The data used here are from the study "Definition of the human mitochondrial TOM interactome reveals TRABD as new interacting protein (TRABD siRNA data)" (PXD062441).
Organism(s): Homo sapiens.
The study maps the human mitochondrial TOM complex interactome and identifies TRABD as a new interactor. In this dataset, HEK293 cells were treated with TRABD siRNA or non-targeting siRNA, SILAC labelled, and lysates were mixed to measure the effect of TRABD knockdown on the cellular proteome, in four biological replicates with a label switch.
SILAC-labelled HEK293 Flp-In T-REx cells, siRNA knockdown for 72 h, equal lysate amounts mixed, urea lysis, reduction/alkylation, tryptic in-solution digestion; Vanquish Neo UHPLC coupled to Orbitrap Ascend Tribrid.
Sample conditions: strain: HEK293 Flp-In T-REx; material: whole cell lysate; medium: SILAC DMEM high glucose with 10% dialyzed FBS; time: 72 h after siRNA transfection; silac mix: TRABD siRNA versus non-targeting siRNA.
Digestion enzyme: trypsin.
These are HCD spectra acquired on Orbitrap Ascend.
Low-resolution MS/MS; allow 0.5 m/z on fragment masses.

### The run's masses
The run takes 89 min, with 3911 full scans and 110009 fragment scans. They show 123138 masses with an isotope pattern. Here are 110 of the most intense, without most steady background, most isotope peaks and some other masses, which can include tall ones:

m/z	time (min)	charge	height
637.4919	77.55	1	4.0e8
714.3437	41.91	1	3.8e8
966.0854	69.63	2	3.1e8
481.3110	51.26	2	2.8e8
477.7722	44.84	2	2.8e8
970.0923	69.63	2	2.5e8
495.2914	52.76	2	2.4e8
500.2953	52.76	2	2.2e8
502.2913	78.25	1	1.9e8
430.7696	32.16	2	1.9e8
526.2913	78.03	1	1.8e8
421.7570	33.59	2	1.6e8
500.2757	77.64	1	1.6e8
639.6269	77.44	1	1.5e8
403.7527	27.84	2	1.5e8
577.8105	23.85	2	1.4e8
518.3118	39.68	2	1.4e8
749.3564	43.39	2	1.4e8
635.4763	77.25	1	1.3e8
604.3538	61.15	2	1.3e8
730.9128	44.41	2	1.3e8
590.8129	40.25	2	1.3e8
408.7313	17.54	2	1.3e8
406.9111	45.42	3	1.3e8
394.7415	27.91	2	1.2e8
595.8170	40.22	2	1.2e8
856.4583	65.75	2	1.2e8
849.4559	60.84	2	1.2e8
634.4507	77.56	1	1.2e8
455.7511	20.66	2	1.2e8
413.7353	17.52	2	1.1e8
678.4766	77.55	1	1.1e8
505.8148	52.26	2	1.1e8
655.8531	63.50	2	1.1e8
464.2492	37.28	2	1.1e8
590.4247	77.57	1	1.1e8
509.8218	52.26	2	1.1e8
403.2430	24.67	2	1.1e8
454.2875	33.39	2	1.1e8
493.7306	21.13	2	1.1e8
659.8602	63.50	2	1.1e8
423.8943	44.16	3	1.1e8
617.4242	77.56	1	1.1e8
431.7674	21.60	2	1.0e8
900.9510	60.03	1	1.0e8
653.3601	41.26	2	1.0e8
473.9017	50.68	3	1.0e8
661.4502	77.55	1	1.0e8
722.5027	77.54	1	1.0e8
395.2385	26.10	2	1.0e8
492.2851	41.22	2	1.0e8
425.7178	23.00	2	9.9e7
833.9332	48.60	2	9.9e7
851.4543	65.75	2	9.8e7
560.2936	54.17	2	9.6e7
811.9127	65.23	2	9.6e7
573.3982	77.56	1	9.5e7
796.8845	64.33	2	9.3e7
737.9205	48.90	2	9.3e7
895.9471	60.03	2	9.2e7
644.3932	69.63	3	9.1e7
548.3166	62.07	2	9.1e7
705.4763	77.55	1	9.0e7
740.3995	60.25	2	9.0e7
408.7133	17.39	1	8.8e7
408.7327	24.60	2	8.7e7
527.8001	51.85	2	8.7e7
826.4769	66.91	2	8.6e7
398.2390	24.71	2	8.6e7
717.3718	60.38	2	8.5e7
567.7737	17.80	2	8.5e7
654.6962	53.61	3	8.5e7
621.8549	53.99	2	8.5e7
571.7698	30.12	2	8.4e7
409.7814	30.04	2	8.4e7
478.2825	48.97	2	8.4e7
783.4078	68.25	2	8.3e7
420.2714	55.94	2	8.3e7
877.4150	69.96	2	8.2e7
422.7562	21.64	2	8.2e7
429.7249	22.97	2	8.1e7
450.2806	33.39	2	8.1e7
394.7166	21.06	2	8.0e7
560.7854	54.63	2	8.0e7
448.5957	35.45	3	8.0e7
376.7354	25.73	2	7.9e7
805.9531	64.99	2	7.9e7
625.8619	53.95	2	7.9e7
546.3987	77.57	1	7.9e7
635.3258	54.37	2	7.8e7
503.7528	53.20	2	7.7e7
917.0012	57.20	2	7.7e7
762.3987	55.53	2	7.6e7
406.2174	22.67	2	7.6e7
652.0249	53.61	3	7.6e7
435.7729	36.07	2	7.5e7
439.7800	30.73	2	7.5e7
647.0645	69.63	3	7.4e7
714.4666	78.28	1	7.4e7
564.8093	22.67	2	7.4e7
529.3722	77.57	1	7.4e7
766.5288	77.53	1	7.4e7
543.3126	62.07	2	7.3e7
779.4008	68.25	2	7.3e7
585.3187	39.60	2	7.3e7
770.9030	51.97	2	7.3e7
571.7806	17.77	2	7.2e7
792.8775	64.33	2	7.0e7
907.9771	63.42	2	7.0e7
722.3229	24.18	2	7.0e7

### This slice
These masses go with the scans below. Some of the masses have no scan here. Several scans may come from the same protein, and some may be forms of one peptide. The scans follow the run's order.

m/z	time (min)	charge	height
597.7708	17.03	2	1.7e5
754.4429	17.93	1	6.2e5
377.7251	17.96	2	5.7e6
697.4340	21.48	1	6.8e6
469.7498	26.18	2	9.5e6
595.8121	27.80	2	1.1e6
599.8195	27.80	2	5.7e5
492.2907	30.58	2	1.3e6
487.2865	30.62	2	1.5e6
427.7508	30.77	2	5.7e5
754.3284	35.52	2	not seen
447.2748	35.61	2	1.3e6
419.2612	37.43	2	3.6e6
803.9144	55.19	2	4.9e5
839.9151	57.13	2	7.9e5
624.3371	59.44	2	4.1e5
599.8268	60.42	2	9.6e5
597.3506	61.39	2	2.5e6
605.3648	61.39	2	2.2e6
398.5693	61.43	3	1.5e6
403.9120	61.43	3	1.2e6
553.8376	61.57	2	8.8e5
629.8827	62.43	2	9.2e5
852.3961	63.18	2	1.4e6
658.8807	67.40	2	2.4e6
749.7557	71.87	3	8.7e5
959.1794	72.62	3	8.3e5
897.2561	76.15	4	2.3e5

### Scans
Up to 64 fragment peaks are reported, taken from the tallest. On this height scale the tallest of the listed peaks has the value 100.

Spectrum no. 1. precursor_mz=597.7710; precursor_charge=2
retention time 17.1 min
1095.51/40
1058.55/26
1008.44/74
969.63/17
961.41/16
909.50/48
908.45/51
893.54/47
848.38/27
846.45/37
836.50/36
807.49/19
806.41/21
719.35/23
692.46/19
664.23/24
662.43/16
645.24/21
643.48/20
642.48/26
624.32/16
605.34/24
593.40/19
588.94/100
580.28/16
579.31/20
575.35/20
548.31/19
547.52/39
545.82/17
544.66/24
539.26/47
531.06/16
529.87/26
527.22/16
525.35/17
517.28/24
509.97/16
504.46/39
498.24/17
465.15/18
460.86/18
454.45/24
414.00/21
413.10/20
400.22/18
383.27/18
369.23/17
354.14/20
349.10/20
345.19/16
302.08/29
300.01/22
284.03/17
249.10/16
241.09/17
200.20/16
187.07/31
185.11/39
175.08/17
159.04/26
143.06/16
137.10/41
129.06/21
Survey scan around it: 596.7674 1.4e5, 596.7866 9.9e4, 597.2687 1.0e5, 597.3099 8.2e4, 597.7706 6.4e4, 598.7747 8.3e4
Ranked matches:
1. VSDGGSSSTDFK[+8.0142], very strong
From: E3 ubiquitin-protein ligase HUWE1 (HUWE1, Q7Z6Z7)
Ion assignments:
y5	605.34
y6	692.46
y8	836.50
y9	893.54
y10	1008.44
y11	1095.51
b2	187.07
y1-18	137.10
y3-17	400.22
a2	159.04
b3-18 or y2-18	284.03
b3 or y2	302.08
precursor-18(2+)	588.94

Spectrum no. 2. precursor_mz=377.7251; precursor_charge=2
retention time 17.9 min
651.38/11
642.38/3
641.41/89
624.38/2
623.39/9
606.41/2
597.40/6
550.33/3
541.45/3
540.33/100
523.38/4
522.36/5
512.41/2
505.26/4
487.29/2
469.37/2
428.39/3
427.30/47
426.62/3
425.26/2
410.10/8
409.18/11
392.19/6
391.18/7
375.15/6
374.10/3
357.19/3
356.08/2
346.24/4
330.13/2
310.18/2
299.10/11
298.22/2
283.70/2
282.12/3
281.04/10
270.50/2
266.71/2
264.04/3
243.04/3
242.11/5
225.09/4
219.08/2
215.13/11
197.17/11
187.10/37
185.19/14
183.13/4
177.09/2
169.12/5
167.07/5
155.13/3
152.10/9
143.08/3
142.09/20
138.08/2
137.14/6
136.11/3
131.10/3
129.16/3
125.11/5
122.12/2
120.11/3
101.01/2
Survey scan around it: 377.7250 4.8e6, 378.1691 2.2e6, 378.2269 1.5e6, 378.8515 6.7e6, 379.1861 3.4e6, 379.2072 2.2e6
Ranked matches:
1. LTQGIGR[+10.0083], strong
From: E3 ubiquitin-protein ligase HUWE1 (HUWE1, Q7Z6Z7)
Ion assignments:
y1	185.19
y2	242.11
y5	540.33
y6	641.41
b2	215.13
y2-17	225.09
y6-18	623.39
b2-18	197.17
a2	187.10
y5+i	541.45
y6+i	642.38

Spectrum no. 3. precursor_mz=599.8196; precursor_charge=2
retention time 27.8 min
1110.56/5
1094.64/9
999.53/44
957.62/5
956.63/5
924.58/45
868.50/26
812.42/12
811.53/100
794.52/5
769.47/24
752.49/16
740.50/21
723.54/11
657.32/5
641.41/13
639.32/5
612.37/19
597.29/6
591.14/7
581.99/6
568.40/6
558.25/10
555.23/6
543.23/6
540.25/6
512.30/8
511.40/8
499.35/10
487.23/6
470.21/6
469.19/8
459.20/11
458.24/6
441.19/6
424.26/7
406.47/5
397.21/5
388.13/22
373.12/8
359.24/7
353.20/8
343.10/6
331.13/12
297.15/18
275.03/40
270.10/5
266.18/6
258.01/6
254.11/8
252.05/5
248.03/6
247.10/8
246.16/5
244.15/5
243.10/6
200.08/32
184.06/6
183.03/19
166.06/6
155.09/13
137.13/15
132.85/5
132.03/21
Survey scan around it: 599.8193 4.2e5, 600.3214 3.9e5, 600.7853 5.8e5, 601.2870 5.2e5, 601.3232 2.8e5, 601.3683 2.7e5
Ranked matches:
1. NC[+57.0215]IAQTSAVVK[+8.0142], very strong
From: Protein MIX23 (MIX23, Q4VC31)
Ion assignments:
y1	155.09
y2	254.11
y3	353.20
y4	424.26
y5	511.40
y6	612.37
y7	740.50
y8	811.53
y9	924.58
b2	275.03
b3	388.13
b4	459.20
y1-18	137.13
y8-17	794.52
b2-17	258.01
b4-18	441.19
a2	247.10
y8+i	812.42

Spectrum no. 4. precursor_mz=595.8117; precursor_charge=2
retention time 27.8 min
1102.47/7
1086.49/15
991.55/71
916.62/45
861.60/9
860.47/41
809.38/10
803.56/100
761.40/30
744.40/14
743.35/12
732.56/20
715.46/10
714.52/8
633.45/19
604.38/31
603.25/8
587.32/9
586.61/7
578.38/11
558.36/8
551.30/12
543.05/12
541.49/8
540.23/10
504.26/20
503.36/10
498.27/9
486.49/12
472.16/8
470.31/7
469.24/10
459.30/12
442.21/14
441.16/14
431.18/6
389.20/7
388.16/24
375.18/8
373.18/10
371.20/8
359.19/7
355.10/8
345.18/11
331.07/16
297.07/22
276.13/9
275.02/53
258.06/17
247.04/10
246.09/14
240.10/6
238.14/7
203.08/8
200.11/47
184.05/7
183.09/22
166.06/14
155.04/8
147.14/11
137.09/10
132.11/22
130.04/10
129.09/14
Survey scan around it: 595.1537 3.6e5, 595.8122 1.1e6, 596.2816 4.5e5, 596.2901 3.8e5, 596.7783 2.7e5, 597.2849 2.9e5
Against scan 3, this peptide measures about 8.02 Da lighter. Recurring here: scan 3's b2, b3 and b4. Shifted by that mass: scan 3's y1 to 147.14, y2 to 246.09, y3 to 345.18, y5 to 503.36, y6 to 604.38.
Ranked matches:
1. NC[+57.0215]IAQTSAVVK, very strong
From: Protein MIX23 (MIX23, Q4VC31)
Ion assignments:
y1	147.14
y2	246.09
y3	345.18
y5	503.36
y6	604.38
y7	732.56
y8	803.56
y9	916.62
b2	275.02
b3	388.16
b4	459.30
y1-18	129.09
y7-17	715.46
b2-17	258.06
b3-17	371.20
b4-18	441.16
a4	431.18
b3+i	389.20

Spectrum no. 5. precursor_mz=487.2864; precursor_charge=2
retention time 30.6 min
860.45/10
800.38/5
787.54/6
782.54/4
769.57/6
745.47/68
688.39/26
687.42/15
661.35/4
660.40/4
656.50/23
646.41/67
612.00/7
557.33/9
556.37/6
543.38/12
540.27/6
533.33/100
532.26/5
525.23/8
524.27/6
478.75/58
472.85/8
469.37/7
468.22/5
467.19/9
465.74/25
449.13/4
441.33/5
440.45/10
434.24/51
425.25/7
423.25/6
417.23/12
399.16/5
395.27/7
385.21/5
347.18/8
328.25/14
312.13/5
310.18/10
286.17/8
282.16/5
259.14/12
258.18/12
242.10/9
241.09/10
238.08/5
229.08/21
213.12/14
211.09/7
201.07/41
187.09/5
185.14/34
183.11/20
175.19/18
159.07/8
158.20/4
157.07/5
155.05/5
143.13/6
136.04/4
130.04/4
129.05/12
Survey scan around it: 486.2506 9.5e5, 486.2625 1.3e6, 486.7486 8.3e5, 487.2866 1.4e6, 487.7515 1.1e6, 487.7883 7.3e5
Ranked matches:
1. EVVIVSATR, very strong
From: Acetyl-CoA acetyltransferase, mitochondrial (ACAT1, P24752)
Ion assignments:
y1	175.19
y3	347.18
y4	434.24
y5	533.33
y6	646.41
y7	745.47
b2	229.08
b3	328.25
b4	441.33
b5	540.27
y1-18	157.07
y2-17	259.14
y4-17	417.23
b2-18	211.09
b3-18	310.18
b4-18	423.25
a2	201.07
y2-18 or y5-18(2+)	258.18

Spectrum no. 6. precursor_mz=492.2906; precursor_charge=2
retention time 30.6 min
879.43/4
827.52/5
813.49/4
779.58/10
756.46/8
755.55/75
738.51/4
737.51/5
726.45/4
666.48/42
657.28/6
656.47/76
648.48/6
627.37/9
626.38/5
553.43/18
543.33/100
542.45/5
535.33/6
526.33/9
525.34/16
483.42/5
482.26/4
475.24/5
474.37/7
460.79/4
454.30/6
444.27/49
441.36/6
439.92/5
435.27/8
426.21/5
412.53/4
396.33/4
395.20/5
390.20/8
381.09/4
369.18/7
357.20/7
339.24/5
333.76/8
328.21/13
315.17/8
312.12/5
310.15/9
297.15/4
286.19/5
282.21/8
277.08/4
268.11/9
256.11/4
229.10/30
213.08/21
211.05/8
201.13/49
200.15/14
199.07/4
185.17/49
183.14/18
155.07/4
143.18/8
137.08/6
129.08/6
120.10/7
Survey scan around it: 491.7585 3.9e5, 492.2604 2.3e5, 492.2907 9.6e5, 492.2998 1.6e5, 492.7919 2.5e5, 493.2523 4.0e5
Against scan 5, the neutral mass is about 10.01 Da heavier. The peaks in common include that scan's b2, b3 and b4. Shifted by that mass: scan 5's y1 to 185.17, y3 to 357.20, y4 to 444.27, y5 to 543.33, y6 to 656.47.
Ranked matches:
1. EVVIVSATR[+10.0083], very strong
From: Acetyl-CoA acetyltransferase, mitochondrial (ACAT1, P24752)
Ion assignments:
y1	185.17
y2	286.19
y3	357.20
y4	444.27
y5	543.33
y6	656.47
y7	755.55
b2	229.10
b3	328.21
b4	441.36
b6	627.37
y2-18	268.11
y3-18	339.24
y4-18	426.21
y5-18	525.34
y7-18	737.51
b2-18	211.05
b3-18	310.15
a2	201.13
y6+i	657.28
y7+i	756.46

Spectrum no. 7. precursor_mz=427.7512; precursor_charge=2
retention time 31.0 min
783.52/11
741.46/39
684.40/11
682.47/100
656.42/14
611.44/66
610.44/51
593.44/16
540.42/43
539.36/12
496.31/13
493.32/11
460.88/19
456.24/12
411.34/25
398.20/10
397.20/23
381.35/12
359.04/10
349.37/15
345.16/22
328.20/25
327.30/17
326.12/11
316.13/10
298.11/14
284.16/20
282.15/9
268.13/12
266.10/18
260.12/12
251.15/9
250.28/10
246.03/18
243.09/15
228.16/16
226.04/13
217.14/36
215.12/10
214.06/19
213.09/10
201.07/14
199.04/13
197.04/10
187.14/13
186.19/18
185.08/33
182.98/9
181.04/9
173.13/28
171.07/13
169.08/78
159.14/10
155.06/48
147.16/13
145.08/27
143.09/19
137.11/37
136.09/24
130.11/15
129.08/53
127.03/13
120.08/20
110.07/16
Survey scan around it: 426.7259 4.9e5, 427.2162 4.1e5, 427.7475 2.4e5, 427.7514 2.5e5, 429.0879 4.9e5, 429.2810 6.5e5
Ranked matches:
1. ATAAELLR[+10.0083], very strong
From: Retinol dehydrogenase 14 (RDH14, Q9HBH5)
Ion assignments:
y1	185.08
y3	411.34
y4	540.42
y5	611.44
y6	682.47
y7	783.52
b2	173.13
y5-18	593.44
b2-18	155.06
b6-18	539.36
a2	145.08

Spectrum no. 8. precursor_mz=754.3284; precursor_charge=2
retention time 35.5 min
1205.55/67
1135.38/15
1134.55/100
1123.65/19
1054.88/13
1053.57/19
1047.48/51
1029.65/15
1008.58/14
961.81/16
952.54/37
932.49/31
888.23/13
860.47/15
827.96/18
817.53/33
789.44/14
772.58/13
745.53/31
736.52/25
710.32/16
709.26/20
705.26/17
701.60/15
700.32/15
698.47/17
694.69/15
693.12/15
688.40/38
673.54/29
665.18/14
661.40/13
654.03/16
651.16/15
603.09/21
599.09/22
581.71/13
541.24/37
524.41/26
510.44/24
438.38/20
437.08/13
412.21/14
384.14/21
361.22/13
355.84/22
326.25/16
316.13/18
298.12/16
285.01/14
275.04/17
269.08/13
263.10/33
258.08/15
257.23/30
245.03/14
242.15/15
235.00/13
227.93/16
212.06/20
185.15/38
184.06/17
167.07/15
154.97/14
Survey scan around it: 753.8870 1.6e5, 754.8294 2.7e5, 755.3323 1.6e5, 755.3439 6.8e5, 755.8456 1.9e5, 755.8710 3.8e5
Ranked matches:
1. GSGTASDDEFENLR[+10.0083], very strong
From: E3 ubiquitin-protein ligase HUWE1 (HUWE1, Q7Z6Z7)
Ion assignments:
y1	185.15
y2	298.12
y3	412.21
y4	541.24
y5	688.40
y6	817.53
y7	932.49
y8	1047.48
y8(2+)	524.41
y9	1134.55
y10	1205.55
y11(2+)	654.03
y1-18	167.07
b3-18	184.06
precursor-18(2+)	745.53
y9+i	1135.38

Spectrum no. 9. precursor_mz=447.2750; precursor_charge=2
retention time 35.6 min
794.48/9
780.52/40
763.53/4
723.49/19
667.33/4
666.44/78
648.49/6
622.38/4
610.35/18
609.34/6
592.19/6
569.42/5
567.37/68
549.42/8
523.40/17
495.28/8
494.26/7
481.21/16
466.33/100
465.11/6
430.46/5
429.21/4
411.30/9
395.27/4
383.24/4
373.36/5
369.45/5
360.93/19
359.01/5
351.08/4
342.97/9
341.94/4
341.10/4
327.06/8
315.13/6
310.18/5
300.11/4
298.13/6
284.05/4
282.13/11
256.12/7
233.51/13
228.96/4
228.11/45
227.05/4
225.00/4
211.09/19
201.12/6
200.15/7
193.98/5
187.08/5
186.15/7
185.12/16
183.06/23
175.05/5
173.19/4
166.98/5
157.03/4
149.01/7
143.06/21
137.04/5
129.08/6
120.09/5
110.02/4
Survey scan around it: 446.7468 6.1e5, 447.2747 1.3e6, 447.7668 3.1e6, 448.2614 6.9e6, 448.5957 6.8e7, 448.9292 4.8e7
Ranked matches:
1. LNVTPLAR[+10.0083], very strong
From: Acetyl-CoA acetyltransferase, mitochondrial (ACAT1, P24752)
Ion assignments:
y1	185.12
y2	256.12
y4	466.33
y5	567.37
y6	666.44
y7	780.52
b2	228.11
y5-18	549.42
y6-18	648.49
y7-17	763.53
b2-17	211.09
b3-17	310.18
b4-17	411.30
a2	200.15
y6+i	667.33

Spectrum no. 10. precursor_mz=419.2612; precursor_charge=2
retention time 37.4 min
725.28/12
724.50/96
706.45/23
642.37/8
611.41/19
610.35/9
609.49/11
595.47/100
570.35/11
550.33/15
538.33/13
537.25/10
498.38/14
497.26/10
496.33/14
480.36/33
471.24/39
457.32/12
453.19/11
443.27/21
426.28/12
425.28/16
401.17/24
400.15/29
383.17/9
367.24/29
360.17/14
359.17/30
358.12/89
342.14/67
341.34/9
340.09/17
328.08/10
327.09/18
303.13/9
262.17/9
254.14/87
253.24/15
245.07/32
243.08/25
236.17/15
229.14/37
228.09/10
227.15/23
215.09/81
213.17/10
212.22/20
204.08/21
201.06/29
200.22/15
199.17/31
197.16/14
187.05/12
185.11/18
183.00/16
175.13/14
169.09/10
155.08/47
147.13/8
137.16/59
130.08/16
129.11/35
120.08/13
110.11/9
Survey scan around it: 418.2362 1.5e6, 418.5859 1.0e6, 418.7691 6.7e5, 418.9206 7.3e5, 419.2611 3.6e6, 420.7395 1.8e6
Ranked matches:
1. LEDLIVK[+8.0142], very strong
From: Acetyl-CoA acetyltransferase, mitochondrial (ACAT1, P24752)
Ion assignments:
y1	155.08
y2	254.14
y3	367.24
y4	480.36
y5	595.47
y6	724.50
b2	243.08
b3	358.12
b4	471.24
y1-18	137.16
y2-18	236.17
b3-18	340.09
b4-18	453.19
a2	215.09
b3+i	359.17

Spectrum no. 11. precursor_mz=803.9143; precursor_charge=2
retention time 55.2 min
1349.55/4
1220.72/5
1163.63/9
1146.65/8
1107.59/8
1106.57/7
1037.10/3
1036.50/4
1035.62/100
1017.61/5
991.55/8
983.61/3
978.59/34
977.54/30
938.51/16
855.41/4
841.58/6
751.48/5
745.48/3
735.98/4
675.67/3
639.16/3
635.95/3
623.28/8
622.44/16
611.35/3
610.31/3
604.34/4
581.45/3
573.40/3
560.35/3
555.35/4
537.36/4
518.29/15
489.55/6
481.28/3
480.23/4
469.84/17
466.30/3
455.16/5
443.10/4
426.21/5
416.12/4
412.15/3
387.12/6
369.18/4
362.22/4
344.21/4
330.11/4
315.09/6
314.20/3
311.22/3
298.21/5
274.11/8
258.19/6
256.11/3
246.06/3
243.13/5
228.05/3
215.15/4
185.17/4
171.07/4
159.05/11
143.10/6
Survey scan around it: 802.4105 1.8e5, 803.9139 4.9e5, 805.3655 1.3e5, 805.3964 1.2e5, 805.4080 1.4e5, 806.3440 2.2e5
Ranked matches:
1. GLSWQPPPYTPTPR[+10.0083], very strong
From: E3 ubiquitin-protein ligase HUWE1 (HUWE1, Q7Z6Z7)
Ion assignments:
y1	185.17
y4	480.23
y5	581.45
y7	841.58
y8	938.51
y8(2+)	469.84
y9	1035.62
y9(2+)	518.29
y10	1163.63
b2	171.07
b3	258.19
y9-18	1017.61
y10-17	1146.65
b4-18	426.21
b5-17	555.35
a2	143.10
W immonium	159.05
y9+i	1036.50

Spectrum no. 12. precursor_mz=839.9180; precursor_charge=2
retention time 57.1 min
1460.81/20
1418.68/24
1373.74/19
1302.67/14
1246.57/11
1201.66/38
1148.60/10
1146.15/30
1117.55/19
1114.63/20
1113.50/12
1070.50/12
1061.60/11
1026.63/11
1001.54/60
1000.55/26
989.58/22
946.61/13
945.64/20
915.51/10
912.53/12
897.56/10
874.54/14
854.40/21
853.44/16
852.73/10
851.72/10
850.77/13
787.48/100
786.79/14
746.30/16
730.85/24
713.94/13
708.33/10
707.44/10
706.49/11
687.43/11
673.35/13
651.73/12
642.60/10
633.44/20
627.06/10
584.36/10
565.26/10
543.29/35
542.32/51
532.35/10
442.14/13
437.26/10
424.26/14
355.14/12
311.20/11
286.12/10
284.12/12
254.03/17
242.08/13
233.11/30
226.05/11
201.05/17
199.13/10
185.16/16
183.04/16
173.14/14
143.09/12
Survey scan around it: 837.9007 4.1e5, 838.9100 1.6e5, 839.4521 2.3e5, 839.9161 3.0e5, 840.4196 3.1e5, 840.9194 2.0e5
Ranked matches:
1. FLGDEQDQITFVTR[+10.0083], very strong
From: E3 ubiquitin-protein ligase HUWE1 (HUWE1, Q7Z6Z7)
Ion assignments:
y1	185.16
y2	286.12
y4	532.35
y5	633.44
y7	874.54
y8	989.58
y9	1117.55
y10	1246.57
y12	1418.68
b6-17	673.35
a2	233.11

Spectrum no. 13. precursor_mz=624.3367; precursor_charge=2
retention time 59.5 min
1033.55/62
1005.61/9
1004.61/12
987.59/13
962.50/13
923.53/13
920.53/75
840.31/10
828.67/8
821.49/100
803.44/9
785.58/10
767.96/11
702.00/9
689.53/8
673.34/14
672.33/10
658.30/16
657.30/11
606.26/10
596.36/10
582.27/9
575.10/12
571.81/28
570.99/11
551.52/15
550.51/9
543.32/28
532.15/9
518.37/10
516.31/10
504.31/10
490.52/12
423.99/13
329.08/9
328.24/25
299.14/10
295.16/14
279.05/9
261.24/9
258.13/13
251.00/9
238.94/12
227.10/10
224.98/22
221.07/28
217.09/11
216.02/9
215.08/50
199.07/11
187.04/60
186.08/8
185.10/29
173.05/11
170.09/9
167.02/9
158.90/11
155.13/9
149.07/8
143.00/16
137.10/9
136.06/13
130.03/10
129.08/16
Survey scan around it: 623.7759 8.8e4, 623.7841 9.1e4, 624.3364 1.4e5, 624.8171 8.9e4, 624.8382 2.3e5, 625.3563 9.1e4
Ranked matches:
1. TLLVYDMNLR[+10.0083], very strong
From: THO complex subunit 7 (THOC7, Q6I9Y2)
Ion assignments:
y1	185.10
y4	543.32
y5	658.30
y6	821.49
y7	920.53
y8	1033.55
b2	215.08
b3	328.24
a2	187.04
Y immonium	136.06

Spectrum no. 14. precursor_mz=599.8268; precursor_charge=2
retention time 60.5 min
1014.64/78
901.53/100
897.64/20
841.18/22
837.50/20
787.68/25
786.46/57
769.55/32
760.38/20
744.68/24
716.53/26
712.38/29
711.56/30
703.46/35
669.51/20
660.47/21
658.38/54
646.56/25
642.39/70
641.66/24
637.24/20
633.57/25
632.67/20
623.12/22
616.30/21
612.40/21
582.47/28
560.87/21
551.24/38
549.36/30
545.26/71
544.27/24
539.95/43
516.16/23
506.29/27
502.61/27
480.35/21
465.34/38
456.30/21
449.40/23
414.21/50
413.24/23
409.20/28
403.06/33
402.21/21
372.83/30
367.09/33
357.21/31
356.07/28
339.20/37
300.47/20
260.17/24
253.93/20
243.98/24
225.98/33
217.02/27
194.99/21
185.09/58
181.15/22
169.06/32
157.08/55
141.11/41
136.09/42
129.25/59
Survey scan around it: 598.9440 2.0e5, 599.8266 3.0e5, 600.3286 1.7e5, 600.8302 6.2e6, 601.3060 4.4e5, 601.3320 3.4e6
Ranked matches:
1. ALLDQLMGTAR[+10.0083], very strong
From: Putative RNA-binding protein Luc7-like 1 (LUC7L, Q9NQ29)
Ion assignments:
y3	357.21
y4	414.21
y5	545.26
y6	658.38
y7	786.46
y8	901.53
y9	1014.64
b4	413.24
a2	157.08
y1 or b2	185.09

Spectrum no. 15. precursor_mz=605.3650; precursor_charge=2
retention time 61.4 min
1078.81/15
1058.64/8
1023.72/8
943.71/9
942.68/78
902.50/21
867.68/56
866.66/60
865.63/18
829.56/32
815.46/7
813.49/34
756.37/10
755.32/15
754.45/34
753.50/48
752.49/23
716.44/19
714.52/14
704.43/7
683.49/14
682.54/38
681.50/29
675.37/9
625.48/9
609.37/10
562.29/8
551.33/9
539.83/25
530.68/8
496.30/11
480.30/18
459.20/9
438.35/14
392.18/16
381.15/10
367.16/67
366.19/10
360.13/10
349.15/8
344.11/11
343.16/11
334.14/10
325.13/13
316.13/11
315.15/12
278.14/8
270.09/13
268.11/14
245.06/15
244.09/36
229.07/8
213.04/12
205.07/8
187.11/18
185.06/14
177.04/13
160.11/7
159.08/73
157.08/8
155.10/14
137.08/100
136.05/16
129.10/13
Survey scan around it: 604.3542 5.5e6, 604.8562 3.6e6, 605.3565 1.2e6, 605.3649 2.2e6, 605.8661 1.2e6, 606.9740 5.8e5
Ranked matches:
1. MK[+8.0142]LDYILGLK[+8.0142], very strong
From: Small ribosomal subunit protein uS4 (RPS9, P46781)
Ion assignments:
y1	155.10
y3	325.13
y4	438.35
y5	551.33
y6	714.52
y7	829.56
y8	942.68
y9	1078.81
b3	381.15
b4	496.30
y1-18	137.08
b2 or y2	268.11
Y immonium	136.05
y8+i	943.71

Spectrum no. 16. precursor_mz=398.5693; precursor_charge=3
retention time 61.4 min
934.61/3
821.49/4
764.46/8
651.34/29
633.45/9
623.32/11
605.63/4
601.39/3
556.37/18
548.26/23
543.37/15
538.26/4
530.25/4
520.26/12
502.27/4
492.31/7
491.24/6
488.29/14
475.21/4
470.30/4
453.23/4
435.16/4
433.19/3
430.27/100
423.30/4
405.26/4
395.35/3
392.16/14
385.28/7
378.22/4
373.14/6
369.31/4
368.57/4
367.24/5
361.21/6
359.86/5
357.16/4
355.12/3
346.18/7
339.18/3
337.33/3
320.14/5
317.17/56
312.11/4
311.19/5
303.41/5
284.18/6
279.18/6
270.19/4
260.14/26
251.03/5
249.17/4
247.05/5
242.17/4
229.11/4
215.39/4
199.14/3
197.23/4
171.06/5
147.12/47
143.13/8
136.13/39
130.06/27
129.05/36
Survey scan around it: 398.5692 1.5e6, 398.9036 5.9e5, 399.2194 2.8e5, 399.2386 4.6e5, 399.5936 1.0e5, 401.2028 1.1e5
Ranked matches:
1. MKLDYILGLK, very strong
From: Small ribosomal subunit protein uS4 (RPS9, P46781)
Ion assignments:
y1	147.12
y3	317.17
y4	430.27
y5	543.37
y7	821.49
b3	373.14
b4	488.29
b5	651.34
b6	764.46
y1-18	129.05
a5	623.32
y2 or b2	260.14
Y immonium	136.13

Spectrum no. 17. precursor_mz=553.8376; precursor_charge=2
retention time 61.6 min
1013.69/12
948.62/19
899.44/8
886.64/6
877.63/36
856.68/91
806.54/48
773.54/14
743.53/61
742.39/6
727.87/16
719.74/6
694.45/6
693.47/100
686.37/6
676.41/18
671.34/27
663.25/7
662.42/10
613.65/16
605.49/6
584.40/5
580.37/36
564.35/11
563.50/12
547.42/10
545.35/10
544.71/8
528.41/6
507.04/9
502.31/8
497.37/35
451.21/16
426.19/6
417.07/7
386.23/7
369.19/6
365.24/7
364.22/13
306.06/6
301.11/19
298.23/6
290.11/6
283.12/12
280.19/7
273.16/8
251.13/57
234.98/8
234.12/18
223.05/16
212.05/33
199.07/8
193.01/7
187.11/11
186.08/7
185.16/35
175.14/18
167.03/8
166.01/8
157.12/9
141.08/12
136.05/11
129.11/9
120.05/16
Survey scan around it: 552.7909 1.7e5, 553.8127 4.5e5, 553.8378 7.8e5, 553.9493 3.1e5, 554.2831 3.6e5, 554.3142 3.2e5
Ranked matches:
1. LHLGFIQIR[+10.0083], very strong
From: Putative RNA-binding protein Luc7-like 1 (LUC7L, Q9NQ29)
Ion assignments:
y1	185.16
y2	298.23
y3	426.19
y5	686.37
y6	743.53
y7	856.68
y8(2+)	497.37
b2	251.13
b3	364.22
y2-18	280.19
b2-17	234.12
a2	223.05
F immonium	120.05

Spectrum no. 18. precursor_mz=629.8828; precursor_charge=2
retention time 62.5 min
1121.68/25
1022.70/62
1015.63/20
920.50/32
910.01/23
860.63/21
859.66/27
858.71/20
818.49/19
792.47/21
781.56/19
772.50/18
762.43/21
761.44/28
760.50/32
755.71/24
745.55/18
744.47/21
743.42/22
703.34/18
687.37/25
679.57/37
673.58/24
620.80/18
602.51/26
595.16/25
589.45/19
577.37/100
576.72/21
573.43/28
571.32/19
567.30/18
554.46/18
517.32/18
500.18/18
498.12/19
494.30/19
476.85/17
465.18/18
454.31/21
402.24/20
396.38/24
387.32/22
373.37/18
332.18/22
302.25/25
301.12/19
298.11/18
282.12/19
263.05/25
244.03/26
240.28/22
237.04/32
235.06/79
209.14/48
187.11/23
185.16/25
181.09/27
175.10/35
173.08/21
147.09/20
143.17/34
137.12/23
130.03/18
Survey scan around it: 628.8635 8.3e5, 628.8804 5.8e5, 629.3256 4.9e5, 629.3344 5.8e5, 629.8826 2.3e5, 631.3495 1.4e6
Ranked matches:
1. HVLDTLIQLAK[+8.0142], very strong
From: E3 ubiquitin-protein ligase HUWE1 (HUWE1, Q7Z6Z7)
Ion assignments:
y9	1022.70
y10	1121.68
b2	237.04
b4	465.18
b6	679.57
b7	792.47
b8	920.50
y1-18	137.12
b3-18	332.18
b9-18	1015.63
a2	209.14
precursor-18(2+)	620.80

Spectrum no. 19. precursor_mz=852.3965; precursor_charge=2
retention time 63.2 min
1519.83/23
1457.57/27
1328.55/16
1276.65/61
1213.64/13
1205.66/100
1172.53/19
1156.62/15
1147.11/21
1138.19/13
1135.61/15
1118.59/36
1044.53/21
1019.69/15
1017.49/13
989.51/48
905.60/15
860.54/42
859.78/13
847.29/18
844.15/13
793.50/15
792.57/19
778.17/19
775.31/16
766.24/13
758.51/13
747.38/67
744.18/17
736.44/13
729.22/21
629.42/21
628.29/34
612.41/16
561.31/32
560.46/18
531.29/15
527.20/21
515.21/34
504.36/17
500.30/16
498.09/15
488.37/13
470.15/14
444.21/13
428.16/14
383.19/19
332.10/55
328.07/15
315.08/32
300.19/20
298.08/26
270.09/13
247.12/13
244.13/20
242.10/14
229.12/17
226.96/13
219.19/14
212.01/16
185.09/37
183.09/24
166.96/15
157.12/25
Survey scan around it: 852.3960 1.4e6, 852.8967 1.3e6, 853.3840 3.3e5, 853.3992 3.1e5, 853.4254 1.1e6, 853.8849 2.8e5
Ranked matches:
1. ALDQASEEIWNDFR[+10.0083], very strong
From: Methionine aminopeptidase 2 (METAP2, P50579)
Ion assignments:
y2	332.10
y4	561.31
y5	747.38
y6	860.54
y7	989.51
y8	1118.59
y9	1205.66
y10	1276.65
b3	300.19
b4	428.16
a2	157.12
b2-18 or y1-18	166.96
y1 or b2	185.09
y12 or b13	1519.83

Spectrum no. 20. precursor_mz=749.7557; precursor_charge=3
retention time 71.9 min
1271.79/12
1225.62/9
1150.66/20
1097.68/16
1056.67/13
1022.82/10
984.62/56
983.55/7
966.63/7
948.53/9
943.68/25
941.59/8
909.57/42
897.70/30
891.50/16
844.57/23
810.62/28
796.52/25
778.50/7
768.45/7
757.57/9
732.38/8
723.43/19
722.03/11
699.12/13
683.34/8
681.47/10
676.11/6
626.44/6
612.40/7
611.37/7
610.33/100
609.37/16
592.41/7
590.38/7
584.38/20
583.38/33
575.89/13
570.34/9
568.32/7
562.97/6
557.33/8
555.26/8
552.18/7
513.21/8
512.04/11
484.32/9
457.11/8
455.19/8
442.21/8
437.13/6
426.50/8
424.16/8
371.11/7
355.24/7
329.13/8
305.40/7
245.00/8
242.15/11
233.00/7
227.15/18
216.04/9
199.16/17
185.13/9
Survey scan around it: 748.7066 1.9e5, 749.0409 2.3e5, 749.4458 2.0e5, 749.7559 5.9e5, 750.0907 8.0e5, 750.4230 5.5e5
Ranked matches:
1. LLGPSAAADILQLSSSLPLQSR[+10.0083], very strong
From: E3 ubiquitin-protein ligase HUWE1 (HUWE1, Q7Z6Z7)
Ion assignments:
y1	185.13
y6	723.43
y7	810.62
y8	897.70
y9	984.62
y10	1097.68
y11	1225.62
b2	227.15
b8	681.47
b9	796.52
b10	909.57
b11	1022.82
b11(2+)	512.04
b12	1150.66
b12(2+)	575.89
b14(2+)	676.11
y9-18	966.63
b9-18	778.50
b10-18	891.50
a2	199.16
a9	768.45
y5 or b7	610.33

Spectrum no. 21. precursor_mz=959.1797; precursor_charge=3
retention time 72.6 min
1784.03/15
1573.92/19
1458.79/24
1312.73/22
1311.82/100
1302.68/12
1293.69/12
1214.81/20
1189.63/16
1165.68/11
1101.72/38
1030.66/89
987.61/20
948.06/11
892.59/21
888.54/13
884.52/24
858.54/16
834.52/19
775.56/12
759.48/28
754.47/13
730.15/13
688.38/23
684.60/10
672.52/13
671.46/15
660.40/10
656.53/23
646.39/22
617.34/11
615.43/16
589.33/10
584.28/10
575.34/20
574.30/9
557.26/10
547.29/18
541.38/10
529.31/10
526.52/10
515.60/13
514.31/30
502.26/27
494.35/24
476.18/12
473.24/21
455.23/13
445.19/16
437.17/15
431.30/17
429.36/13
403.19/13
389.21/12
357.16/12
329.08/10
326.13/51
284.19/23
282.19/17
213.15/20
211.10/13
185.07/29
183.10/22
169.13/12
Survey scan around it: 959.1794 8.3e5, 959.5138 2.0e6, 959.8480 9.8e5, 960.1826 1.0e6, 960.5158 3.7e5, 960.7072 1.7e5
Ranked matches:
1. IVAFADAAVEPIDFPIAPVYAASM[+57.0215]VLK, moderate
From: Acetyl-CoA acetyltransferase, mitochondrial (ACAT1, P24752), if the peptide is right
Ion assignments:
y4	547.29
b2	213.15
b3	284.19
b4	431.30
b5	502.26
b6	617.34
b7	688.38
b8	759.48
b9	858.54
b10	987.61
y4-18	529.31
y11-17	1189.63
y12-17	1302.68
a6	589.33
a7 or y12(2+)	660.40

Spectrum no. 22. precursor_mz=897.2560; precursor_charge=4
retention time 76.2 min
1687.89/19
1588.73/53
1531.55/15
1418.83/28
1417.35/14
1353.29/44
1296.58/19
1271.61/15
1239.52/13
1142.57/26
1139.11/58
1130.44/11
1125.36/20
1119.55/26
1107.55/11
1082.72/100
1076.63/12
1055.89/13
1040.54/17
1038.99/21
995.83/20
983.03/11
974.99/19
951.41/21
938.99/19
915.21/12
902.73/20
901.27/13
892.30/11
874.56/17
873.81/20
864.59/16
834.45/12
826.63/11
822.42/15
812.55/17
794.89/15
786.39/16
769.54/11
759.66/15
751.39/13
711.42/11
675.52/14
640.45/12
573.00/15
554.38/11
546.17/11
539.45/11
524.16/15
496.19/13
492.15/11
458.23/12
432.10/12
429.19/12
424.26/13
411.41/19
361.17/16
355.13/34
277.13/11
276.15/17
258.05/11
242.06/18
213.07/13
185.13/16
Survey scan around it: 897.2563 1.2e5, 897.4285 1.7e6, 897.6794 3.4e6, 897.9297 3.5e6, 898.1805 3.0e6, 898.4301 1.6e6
Ranked matches:
1. VLQEGLLQLDSILSSLEPLHR[+10.0083]PIESPGGSVLLR[+10.0083], very strong
From: E3 ubiquitin-protein ligase HUWE1 (HUWE1, Q7Z6Z7)
Ion assignments:
y1	185.13
y3	411.41
y7	711.42
y14(2+)	769.54
y16(2+)	874.56
y17(2+)	938.99
y18(2+)	995.83
y19(2+)	1038.99
y20(2+)	1082.72
y21(2+)	1139.11
y23(2+)	1239.52
y24(2+)	1296.58
y25(2+)	1353.29
y25(3+)	902.73
y26(2+)	1417.35
y27(3+)	983.03
y31(2+)	1687.89
y31(3+)	1125.36
b2	213.07
b6	640.45
b30(2+)	1588.73
y11-18 or y31-18(3+)	1119.55

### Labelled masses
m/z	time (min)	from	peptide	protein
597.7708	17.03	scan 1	VSDGGSSSTDFK[+8.0142]	HUWE1
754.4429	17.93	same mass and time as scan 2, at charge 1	LTQGIGR[+10.0083]	HUWE1
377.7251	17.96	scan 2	LTQGIGR[+10.0083]	HUWE1
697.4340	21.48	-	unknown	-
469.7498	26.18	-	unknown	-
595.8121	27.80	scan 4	NC[+57.0215]IAQTSAVVK	MIX23
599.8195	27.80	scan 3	NC[+57.0215]IAQTSAVVK[+8.0142]	MIX23
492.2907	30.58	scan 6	EVVIVSATR[+10.0083]	ACAT1
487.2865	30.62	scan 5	EVVIVSATR	ACAT1
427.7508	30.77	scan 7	ATAAELLR[+10.0083]	RDH14
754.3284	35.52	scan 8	GSGTASDDEFENLR[+10.0083]	HUWE1
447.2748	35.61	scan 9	LNVTPLAR[+10.0083]	ACAT1
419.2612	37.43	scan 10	LEDLIVK[+8.0142]	ACAT1
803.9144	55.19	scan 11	GLSWQPPPYTPTPR[+10.0083]	HUWE1
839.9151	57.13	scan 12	FLGDEQDQITFVTR[+10.0083]	HUWE1
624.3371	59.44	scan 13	TLLVYDMNLR[+10.0083]	THOC7
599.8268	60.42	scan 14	ALLDQLMGTAR[+10.0083]	LUC7L
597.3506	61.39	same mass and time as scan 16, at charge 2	MKLDYILGLK	RPS9
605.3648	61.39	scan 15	MK[+8.0142]LDYILGLK[+8.0142]	RPS9
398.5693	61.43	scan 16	MKLDYILGLK	RPS9
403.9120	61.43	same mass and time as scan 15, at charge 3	MK[+8.0142]LDYILGLK[+8.0142]	RPS9
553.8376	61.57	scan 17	LHLGFIQIR[+10.0083]	LUC7L
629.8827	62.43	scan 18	HVLDTLIQLAK[+8.0142]	HUWE1
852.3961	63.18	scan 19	ALDQASEEIWNDFR[+10.0083]	METAP2
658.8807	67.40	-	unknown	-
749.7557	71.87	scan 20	LLGPSAAADILQLSSSLPLQSR[+10.0083]	HUWE1
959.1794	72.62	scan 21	IVAFADAAVEPIDFPIAPVYAASM[+57.0215]VLK (uncertain)	ACAT1, if the peptide is right
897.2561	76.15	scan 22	VLQEGLLQLDSILSSLEPLHR[+10.0083]PIESPGGSVLLR[+10.0083]	HUWE1

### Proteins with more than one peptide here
- Scans 1, 2, 8, 11, 12, 18, 20 and 22: 8 peptides of E3 ubiquitin-protein ligase HUWE1 (HUWE1, Q7Z6Z7). These scans cover residues 418-431, 840-872, 1112-1125, 1902-1915, 2539-2545, 2580-2601, 3335-3345 and 3559-3570 of its 4374 residues.
- Scans 5, 6, 9 and 10: 3 peptides of Acetyl-CoA acetyltransferase, mitochondrial (ACAT1, P24752). These scans cover residues 41-49, 175-181 and 304-311 of its 427 residues. Scan 21 may belong here too.
- Scans 14 and 17: 2 peptides of Putative RNA-binding protein Luc7-like 1 (LUC7L, Q9NQ29). These scans cover residues 9-19 and 214-222 of its 371 residues.